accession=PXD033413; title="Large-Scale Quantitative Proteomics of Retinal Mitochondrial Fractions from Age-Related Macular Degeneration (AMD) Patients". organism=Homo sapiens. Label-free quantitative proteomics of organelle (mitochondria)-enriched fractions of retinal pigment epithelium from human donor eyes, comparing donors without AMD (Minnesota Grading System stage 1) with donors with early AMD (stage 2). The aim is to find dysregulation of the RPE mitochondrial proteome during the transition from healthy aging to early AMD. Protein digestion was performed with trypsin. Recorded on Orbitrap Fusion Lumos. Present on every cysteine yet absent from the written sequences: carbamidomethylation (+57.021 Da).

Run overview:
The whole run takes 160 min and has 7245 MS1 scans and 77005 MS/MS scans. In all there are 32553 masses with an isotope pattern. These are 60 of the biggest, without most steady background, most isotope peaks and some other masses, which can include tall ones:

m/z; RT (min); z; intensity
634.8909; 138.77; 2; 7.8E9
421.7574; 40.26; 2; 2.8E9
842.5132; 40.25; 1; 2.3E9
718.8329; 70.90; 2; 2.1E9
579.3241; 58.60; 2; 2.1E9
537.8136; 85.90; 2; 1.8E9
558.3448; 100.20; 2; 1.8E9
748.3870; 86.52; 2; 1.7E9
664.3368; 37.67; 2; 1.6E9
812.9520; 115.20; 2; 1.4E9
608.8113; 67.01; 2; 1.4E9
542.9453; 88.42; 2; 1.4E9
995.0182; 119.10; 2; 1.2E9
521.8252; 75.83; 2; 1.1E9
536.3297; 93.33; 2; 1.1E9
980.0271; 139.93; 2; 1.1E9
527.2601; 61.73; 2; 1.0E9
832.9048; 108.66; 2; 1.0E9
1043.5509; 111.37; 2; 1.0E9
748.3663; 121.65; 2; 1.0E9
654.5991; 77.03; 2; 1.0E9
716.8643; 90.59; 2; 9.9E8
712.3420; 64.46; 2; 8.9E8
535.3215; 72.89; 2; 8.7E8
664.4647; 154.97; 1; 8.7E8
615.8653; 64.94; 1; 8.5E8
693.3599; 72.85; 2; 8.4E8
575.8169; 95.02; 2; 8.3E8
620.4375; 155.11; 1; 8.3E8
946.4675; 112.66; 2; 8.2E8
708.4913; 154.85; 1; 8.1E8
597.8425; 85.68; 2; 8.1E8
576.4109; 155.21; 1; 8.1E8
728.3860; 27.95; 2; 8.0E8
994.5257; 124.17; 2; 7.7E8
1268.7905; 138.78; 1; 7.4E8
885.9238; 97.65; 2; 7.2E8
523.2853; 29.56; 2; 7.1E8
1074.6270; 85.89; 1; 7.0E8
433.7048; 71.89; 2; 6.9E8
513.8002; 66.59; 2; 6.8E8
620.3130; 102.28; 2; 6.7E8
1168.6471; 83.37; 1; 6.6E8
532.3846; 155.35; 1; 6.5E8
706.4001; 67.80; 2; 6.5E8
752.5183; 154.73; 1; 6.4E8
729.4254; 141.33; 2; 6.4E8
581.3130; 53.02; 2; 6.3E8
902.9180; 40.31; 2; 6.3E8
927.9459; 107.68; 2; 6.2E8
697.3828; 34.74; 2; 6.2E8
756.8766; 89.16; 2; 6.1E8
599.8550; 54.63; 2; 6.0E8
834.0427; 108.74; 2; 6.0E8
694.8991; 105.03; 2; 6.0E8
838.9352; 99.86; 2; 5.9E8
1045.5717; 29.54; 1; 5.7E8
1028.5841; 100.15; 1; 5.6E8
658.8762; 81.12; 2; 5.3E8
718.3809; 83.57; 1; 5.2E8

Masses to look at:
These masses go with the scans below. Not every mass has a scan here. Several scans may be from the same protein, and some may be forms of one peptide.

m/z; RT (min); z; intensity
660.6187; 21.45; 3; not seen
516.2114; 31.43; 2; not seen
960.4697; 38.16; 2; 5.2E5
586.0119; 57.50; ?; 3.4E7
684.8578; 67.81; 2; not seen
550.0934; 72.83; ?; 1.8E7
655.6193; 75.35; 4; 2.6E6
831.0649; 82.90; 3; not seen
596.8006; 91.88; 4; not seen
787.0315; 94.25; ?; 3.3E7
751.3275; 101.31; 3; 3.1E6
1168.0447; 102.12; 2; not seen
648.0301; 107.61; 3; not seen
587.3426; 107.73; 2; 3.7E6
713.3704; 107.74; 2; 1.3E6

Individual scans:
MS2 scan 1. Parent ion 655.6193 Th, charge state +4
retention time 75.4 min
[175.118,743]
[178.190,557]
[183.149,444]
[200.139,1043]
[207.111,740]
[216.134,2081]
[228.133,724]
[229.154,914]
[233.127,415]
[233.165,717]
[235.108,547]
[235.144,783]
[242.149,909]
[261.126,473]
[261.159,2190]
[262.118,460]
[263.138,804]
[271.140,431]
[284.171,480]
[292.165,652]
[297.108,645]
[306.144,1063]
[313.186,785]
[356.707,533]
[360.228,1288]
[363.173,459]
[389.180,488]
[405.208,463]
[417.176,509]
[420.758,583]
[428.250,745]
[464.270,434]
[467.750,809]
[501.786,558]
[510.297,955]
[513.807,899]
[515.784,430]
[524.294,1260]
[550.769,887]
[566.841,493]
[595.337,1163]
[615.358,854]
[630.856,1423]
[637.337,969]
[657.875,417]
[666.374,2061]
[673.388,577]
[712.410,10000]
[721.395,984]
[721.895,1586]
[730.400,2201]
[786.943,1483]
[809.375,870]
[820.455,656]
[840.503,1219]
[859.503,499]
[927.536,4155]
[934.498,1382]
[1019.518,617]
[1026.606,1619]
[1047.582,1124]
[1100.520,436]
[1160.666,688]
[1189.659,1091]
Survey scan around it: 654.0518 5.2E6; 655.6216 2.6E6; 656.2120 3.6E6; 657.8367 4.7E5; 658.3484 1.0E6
Fragment annotation:
y7: 712.410
y9: 927.536
y14++: 730.400
int SK: 216.134
y13++: 666.374
y10: 1026.606
y14-NH3++: 721.895
y15++: 786.943
y12++: 630.856
b8: 934.498
b9++: 524.294
y8: 840.503
y11++: 595.337
b9: 1047.582
y11: 1189.659
int AAY: 306.144
int NI-CO: 200.139
y14-H2O++: 721.395
int LQ: 242.149
y10++: 513.807
y6: 615.358
b8++: 467.750
int YV: 263.138
int LQA: 313.186
int YV-CO: 235.144
b4-NH3: 428.250
y1: 175.118
int AY-CO: 207.111
int NI: 228.133
b10: 1160.666
b7: 820.455
y8++: 420.758
b6: 673.388
int AY: 235.108
y7++: 356.707
int FN: 262.118
y9++: 464.270
int QAA: 271.140
b9-NH3++: 515.784
Ranking:
  STKKEVFNILQAAYVSKPGAQLAR [high, 99%]

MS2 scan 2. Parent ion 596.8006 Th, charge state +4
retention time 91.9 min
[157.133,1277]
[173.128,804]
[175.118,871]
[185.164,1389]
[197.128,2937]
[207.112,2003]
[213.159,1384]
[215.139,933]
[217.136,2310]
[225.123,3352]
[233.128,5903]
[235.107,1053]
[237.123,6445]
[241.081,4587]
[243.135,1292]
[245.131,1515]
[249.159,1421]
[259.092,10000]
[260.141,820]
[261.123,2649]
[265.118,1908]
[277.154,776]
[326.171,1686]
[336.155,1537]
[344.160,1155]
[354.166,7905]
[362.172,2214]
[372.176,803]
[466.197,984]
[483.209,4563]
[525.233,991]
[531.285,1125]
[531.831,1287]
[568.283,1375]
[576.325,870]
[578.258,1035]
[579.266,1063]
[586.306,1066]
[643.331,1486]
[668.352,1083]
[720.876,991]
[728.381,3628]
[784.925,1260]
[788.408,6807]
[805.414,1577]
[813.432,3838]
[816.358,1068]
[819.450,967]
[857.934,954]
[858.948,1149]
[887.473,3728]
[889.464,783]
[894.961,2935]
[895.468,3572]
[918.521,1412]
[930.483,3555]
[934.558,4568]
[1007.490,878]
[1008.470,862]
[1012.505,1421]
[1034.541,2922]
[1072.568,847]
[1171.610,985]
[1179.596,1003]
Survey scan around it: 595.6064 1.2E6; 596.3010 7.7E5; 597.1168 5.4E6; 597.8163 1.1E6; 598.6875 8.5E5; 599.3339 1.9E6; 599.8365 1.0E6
Fragment annotation:
y6: 788.408
a2: 233.128
y14++: 813.432
y7: 887.473
y12++: 728.381
y15++ isotope: 895.468
y16++: 930.483
y15++: 894.961
y8: 1034.541
b2: 261.123
b3: 362.172
int TYA: 336.155
y10++: 643.331
y13++: 784.925
b3-H2O: 344.160
b7: 816.358
y9++: 586.306
b5-H2O: 578.258
b4: 525.233
y9: 1171.610
y4: 576.325
Ranking:
  PYTYAYGLGLNHFVPDRLCK [high, 99%]

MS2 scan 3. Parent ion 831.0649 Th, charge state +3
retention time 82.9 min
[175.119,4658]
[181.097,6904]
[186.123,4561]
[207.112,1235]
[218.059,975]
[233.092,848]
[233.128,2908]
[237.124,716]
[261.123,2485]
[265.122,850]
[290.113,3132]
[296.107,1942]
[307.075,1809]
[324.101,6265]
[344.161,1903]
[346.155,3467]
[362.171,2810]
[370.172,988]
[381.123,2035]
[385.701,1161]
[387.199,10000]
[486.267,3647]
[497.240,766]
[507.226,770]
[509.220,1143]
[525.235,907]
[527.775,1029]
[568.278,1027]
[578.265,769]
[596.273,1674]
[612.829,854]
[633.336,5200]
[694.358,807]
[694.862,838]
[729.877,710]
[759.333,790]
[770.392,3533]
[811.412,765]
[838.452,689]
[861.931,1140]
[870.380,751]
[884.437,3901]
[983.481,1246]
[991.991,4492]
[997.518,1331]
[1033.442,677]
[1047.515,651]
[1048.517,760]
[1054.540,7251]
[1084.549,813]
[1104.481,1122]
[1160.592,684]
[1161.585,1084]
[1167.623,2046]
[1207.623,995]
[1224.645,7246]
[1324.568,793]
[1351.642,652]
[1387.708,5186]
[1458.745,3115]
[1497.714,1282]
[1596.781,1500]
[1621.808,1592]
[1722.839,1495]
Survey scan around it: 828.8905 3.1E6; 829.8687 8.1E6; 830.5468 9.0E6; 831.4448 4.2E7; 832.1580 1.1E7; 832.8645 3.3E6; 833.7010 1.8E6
Fragment annotation:
y3: 387.199
y9: 1054.540
y11: 1224.645
b2: 324.101
y5: 633.336
y12: 1387.708
y1: 175.119
int GK: 186.123
y17++: 991.991
y7: 884.437
y4: 486.267
y6: 770.392
int CGK: 346.155
y13: 1458.745
int PY-CO: 233.128
int PYT: 362.171
int PY: 261.123
y10: 1167.623
b3: 381.123
a2: 296.107
int PYT-H2O: 344.161
int PYTYA: 596.273
y14: 1621.808
y8: 997.518
y17-NH3++: 983.481
y6++: 385.701
b4: 509.220
y15++: 861.931
b9: 1104.481
y9++: 527.775
y11-NH3: 1207.623
y3-NH3: 370.172
int CG: 218.059
int PYTY: 525.235
y11++: 612.829
y12++ isotope: 694.862
y19++: 1084.549
y12++: 694.358
b11: 1324.568
int PYTYAY: 759.333
y14++: 811.412
b7: 870.380
y13++: 729.877
b8: 1033.442
y18-NH3++: 1047.515
Ranking:
  YCGKPYTYAYGLGLNHFVPDR [high, 99%]

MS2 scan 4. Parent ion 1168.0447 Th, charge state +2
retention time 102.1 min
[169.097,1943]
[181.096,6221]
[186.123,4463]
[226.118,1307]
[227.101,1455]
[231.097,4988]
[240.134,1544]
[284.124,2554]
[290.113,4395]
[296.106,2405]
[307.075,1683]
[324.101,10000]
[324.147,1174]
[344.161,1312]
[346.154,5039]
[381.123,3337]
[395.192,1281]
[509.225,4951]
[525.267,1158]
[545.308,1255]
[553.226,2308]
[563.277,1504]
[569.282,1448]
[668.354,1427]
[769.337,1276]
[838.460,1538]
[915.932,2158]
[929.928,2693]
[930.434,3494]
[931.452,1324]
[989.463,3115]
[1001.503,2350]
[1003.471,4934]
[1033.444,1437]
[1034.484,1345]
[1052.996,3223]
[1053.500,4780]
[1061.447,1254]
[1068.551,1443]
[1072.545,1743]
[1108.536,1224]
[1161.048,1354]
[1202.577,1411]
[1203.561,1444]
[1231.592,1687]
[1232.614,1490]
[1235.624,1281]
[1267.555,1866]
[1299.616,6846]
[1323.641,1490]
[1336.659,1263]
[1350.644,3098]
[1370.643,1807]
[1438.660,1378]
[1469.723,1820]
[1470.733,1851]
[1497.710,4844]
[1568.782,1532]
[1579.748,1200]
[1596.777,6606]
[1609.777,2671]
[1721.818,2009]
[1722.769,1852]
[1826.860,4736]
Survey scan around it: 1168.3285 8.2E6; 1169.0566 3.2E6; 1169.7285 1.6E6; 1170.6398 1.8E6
Compared with scan 3, this peptide measures about 156.10 Da lighter. The peaks in common include that scan's b2, b3, b4 and b8. Moved by the same mass: that scan's y3 to 231.097 (y2 here), y11 to 1068.551 (y10 here), y12 to 1231.592 (y11 here).
Fragment annotation:
b2: 324.101
int CGK: 346.154
y2: 231.097
b4: 509.225
b17++: 1003.471
b18++ isotope: 1053.500
y16: 1826.860
b16++ isotope: 930.434
b3: 381.123
b18++: 1052.996
b16++: 929.928
a2: 296.106
b15: 1721.818
b10: 1267.555
y11: 1231.592
y10: 1068.551
b8: 1033.444
b6: 769.337
Ranking:
  YCGKPYTYAYGLGLNHFVPD [high, 99%]

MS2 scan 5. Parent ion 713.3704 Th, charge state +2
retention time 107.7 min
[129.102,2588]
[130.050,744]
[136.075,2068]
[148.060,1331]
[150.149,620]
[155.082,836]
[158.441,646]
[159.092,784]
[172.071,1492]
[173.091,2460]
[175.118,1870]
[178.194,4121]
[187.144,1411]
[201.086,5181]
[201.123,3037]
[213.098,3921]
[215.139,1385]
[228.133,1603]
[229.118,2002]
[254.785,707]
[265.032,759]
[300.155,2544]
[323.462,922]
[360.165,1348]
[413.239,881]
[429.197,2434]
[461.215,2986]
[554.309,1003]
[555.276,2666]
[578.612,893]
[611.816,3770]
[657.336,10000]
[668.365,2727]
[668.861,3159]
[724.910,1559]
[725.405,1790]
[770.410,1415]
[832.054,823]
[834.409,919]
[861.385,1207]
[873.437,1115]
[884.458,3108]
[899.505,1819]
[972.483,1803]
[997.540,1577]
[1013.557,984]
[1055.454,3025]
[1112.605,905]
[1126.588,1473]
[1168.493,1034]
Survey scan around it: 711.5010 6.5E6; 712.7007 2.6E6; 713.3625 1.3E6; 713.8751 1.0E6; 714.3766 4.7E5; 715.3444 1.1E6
Fragment annotation:
y6: 657.336
b2: 201.086
y2: 213.098
y8: 884.458
int VT: 201.123
y4: 461.215
y10-NH3++: 555.276
b3: 300.155
a2: 173.091
b4: 429.197
int EV: 229.118
int IN: 228.133
y9: 997.540
y10: 1126.588
y7: 770.410
y3: 360.165
Ranking:
  AEVEINIPVTFHG [high, 99%]

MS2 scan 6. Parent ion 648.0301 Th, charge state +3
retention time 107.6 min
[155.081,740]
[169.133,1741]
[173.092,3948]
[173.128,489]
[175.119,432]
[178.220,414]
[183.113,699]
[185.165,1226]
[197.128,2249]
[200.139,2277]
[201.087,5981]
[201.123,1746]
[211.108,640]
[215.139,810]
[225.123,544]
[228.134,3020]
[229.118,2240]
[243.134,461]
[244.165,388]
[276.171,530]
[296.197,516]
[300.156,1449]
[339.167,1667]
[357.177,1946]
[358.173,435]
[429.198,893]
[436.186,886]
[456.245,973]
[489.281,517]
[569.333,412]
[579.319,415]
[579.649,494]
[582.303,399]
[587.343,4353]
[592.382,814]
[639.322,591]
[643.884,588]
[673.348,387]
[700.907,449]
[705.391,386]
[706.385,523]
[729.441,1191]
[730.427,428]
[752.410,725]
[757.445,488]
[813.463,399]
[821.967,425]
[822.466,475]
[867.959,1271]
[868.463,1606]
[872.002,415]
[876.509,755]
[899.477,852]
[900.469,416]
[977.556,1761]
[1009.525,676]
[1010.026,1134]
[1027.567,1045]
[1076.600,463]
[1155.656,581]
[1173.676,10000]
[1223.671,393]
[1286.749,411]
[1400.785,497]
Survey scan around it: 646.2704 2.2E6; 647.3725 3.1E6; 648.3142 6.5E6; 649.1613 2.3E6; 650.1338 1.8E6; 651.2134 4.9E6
Against scan 5, the neutral mass is about 516.34 Da heavier. Recurring here: that scan's b2, b3 and b4. Shifted by that mass: scan 5's y2 to 729.441 (y6 here), y3 to 876.509 (y7 here), y4 to 977.556 (y8 here), y6 to 1173.676 (y10 here), y7 to 1286.749 (y11 here).
Fragment annotation:
y10: 1173.676
b2: 201.087
y10++: 587.343
a2: 173.092
int IN: 228.134
int IN-CO: 200.139
int PV: 197.128
int EV: 229.118
int EIN: 357.177
y8: 977.556
int VT: 201.123
int PV-CO: 169.133
int EIN-H2O: 339.167
b3: 300.156
y6: 729.441
int VEIN: 456.245
b4: 429.198
y5: 592.382
int EI-CO: 215.139
y7: 876.509
int VT-H2O: 183.113
int EV-H2O: 211.108
int PVTFHG: 639.322
y11++: 643.884
y10-H2O: 1155.656
int EI-H2O: 225.123
int FK: 276.171
y8++: 489.281
int VT-CO: 173.128
y13++: 757.445
y14++ isotope: 822.466
int EI: 243.134
y12++: 700.907
y14++: 821.967
y11: 1286.749
int PVTFH: 582.303
y14-NH3++: 813.463
Ranking:
  AEVEINIPVTFHGLFKK [high, 99%]

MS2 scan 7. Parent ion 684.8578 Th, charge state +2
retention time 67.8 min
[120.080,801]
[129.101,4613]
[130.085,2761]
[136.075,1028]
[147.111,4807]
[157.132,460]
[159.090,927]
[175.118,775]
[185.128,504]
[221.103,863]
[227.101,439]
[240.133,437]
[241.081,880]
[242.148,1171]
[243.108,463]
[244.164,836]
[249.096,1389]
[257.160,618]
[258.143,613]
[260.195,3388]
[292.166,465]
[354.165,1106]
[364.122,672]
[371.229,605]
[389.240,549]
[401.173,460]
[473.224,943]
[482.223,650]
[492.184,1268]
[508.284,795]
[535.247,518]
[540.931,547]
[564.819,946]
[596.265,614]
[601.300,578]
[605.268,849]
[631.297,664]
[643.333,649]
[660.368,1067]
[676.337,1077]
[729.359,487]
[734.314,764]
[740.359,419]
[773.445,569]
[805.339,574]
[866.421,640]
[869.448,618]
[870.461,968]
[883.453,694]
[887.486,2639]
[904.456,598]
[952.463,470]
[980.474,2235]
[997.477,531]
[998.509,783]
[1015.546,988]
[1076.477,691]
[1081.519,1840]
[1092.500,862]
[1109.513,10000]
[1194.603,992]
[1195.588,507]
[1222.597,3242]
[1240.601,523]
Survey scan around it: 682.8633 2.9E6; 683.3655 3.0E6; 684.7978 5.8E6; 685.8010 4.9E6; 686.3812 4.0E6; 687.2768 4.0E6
Fragment annotation:
b9: 1109.513
y1: 147.111
y1-H2O: 129.101
y2: 260.195
b10: 1222.597
y1-NH3: 130.085
y7: 887.486
b8: 980.474
a9: 1081.519
int LQ: 242.148
b3: 354.165
precursor-NH3++: 676.337
y5: 660.368
a10: 1194.603
y8: 1015.546
y7-NH3: 870.461
y9++: 564.819
b2: 241.081
b9-NH3: 1092.500
y8++: 508.284
y8-NH3: 998.509
b4: 482.223
y5-NH3: 643.333
b5: 596.265
y3-H2O: 371.229
y6: 773.445
y3: 389.240
int QN: 243.108
int RDE: 401.173
Ranking:
  [Gln->pyro-Glu]-QELQNLRDEIK [high, 99%]

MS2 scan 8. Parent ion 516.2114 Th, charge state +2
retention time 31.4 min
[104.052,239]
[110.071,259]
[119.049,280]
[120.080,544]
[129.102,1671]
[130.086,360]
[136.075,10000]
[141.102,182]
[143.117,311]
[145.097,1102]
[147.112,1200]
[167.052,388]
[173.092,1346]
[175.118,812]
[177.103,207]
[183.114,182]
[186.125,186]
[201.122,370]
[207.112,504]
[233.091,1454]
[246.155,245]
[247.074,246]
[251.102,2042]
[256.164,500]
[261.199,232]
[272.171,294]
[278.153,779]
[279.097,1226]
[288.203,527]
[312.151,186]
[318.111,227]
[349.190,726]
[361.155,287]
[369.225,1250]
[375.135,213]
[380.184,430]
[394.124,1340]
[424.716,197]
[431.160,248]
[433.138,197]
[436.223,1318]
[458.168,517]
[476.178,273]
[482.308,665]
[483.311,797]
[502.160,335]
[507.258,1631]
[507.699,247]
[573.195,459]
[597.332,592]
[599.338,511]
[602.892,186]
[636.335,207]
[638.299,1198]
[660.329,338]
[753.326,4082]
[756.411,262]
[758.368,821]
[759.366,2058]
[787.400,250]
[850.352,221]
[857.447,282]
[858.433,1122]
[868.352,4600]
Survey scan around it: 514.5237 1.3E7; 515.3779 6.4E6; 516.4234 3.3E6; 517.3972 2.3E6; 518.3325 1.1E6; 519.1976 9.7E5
Fragment annotation:
imm. Y: 136.075
y8: 868.352
y7: 753.326
a2: 251.102
y1-H2O: 129.102
y5: 507.258
b3: 394.124
y4: 436.223
b2: 279.097
y1: 147.112
y6: 638.299
y2: 278.153
y3: 349.190
y1-NH3: 130.086
int MASA: 361.155
precursor-NH3++: 507.699
int DM: 247.074
imm. M: 104.052
int DMA: 318.111
int DDMA: 433.138
Ranking:
  YDDMASAMK [high, 99%]

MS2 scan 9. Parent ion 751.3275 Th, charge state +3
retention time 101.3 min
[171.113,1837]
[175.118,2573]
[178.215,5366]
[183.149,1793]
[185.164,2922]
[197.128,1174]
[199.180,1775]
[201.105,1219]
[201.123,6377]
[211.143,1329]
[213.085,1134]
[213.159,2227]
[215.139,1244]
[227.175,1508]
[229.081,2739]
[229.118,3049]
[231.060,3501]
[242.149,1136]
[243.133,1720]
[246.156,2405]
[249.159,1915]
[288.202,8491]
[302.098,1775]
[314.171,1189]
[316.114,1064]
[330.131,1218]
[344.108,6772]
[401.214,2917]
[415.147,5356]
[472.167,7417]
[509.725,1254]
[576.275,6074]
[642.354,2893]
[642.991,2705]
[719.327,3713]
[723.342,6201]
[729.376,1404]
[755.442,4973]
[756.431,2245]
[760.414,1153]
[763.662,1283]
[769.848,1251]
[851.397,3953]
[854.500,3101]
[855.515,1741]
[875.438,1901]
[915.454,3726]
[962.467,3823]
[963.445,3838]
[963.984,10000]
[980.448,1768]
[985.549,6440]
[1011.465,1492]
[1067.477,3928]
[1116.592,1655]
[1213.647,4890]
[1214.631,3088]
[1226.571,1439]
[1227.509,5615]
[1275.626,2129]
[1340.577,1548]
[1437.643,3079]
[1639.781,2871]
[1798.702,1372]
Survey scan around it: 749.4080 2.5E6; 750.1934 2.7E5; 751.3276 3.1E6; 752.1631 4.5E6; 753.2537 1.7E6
Fragment annotation:
b5: 472.167
b3: 344.108
y7: 723.342
y6: 576.275
y11: 1227.509
b4: 415.147
y8: 851.397
y10: 1067.477
y13++: 719.327
y13: 1437.643
b2: 229.081
y1: 175.118
y2: 246.156
int DDA: 302.098
y9: 980.448
y12: 1340.577
y14++: 769.848
int AGL: 242.149
a3: 316.114
Ranking:
  [Acetyl]-ADDAGLETPLCSEQFGSGEAR [high, 99%]
Apparently also in the isolation window: SSNPMMVLQLPER (2+), giving y3 401.214, y5 642.354, y6 755.442, y8 985.549, y9 1116.592, y10 1213.647

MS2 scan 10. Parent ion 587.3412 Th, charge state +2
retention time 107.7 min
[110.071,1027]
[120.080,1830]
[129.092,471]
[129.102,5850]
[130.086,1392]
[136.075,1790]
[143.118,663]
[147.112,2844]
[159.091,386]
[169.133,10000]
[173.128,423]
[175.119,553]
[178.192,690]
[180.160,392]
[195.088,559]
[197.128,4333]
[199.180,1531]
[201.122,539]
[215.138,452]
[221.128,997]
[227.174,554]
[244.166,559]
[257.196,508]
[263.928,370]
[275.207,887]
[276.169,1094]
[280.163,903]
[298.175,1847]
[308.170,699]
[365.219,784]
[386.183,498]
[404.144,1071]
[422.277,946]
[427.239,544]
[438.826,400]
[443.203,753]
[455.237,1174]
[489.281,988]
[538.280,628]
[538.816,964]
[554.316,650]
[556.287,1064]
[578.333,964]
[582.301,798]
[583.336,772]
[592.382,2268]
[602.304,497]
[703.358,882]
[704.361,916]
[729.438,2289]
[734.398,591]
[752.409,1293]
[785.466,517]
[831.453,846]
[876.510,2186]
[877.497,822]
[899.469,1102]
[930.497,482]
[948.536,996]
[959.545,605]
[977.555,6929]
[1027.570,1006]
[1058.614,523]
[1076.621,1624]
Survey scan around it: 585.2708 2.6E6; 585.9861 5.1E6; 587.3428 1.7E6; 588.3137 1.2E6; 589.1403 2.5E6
Relative to scan 6, the neutral mass is about 768.40 Da lighter. Recurring here: that scan's y5, y6, y7, y8 and y8++.
Fragment annotation:
a2: 169.133
y8: 977.555
y1-H2O: 129.102
b2: 197.128
y1: 147.112
y6: 729.438
y5: 592.382
y7: 876.510
b3: 298.175
imm. F: 120.080
y9: 1076.621
y1-NH3: 130.086
b7: 752.409
int FHGL: 455.237
b8: 899.469
int FK: 276.169
imm. H: 110.071
b9: 1027.570
y8++: 489.281
y9++: 538.816
precursor-H2O++: 578.333
y3: 422.277
b3-H2O: 280.163
y2: 275.207
b5: 582.301
y6++: 365.219
int TFHG: 443.203
int HGL: 308.170
y8-H2O: 959.545
b7-H2O: 734.398
int HG: 195.088
int VT: 201.122
y9-H2O: 1058.614
y2-H2O: 257.196
int TFH: 386.183
int VT-CO: 173.128
Ranking:
  PVTFHGLFKK [high, 99%]

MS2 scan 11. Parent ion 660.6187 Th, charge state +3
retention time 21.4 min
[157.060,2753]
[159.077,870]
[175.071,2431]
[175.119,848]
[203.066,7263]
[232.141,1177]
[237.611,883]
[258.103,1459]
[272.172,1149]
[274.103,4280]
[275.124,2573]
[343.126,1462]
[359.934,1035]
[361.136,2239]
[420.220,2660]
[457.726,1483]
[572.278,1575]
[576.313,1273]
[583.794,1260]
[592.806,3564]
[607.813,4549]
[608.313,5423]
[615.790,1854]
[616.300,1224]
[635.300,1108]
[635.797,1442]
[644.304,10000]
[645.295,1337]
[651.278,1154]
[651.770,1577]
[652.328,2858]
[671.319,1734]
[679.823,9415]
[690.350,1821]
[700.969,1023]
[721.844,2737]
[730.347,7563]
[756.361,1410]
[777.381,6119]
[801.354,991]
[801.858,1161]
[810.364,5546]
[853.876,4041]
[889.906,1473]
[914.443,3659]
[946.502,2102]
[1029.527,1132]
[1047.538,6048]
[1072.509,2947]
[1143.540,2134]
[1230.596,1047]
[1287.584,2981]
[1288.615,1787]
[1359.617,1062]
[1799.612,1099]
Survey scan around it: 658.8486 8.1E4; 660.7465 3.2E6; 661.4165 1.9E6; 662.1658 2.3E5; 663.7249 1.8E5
Fragment annotation:
y14++: 644.304
y15++: 679.823
y16++: 730.347
b2: 203.066
y8: 777.381
y17++: 810.364
b3: 274.103
y18++: 853.876
y9: 914.443
y14: 1287.584
y11: 1072.509
y16-NH3++: 721.844
y4: 420.220
a2: 175.071
b4: 361.136
y12: 1143.540
y13++: 615.790
y7: 690.350
y15-NH3++: 671.319
y12++: 572.278
y9++: 457.726
b4-H2O: 343.126
y14-NH3++: 635.797
y6: 576.313
y2: 232.141
y17-NH3++: 801.858
y14-H2O++: 635.300
y13: 1230.596
y17-H2O++: 801.354
int AS: 159.077
y1: 175.119
Ranking:
  SDASCTAGSAGTHSNGVSTGR [high, 99%]

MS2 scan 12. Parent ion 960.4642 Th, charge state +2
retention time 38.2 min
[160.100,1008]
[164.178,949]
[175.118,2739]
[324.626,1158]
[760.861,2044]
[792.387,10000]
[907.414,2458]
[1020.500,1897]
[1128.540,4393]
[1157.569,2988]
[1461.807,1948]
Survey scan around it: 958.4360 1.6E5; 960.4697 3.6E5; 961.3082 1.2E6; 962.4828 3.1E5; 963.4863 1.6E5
Fragment annotation:
y6: 792.387
b10: 1128.540
y9: 1157.569
y1: 175.118
y7: 907.414
y12++: 760.861
y8: 1020.500
Ranking:
  ALQSPEHHIDPIYEDR [fairly high, 90%]

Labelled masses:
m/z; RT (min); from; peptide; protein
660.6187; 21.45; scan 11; SDASCTAGSAGTHSNGVSTGR; P2RX4
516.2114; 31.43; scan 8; YDDMASAMK; YWHAH
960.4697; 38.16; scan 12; ALQSPEHHIDPIYEDR; CTNND2
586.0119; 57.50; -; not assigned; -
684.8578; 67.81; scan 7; [Gln->pyro-Glu]-QELQNLRDEIK; STX4
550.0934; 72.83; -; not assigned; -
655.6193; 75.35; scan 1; STKKEVFNILQAAYVSKPGAQLAR; MET
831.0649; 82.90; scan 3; YCGKPYTYAYGLGLNHFVPDR; RPE65
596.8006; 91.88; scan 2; PYTYAYGLGLNHFVPDRLCK; RPE65
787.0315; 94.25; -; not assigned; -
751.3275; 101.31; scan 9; [Acetyl]-ADDAGLETPLCSEQFGSGEAR; RUSF1
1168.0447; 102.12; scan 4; YCGKPYTYAYGLGLNHFVPD; RPE65
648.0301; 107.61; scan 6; AEVEINIPVTFHGLFKK; RPE65
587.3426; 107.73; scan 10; PVTFHGLFKK; RPE65
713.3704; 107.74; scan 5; AEVEINIPVTFHG; RPE65

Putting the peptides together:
- Scans 2, 3, 4, 5, 6 and 10: 6 peptides of Retinoid isomerohydrolase (RPE65, Q16518). These scans cover residues 426-449 and 516-532 of its 533 residues.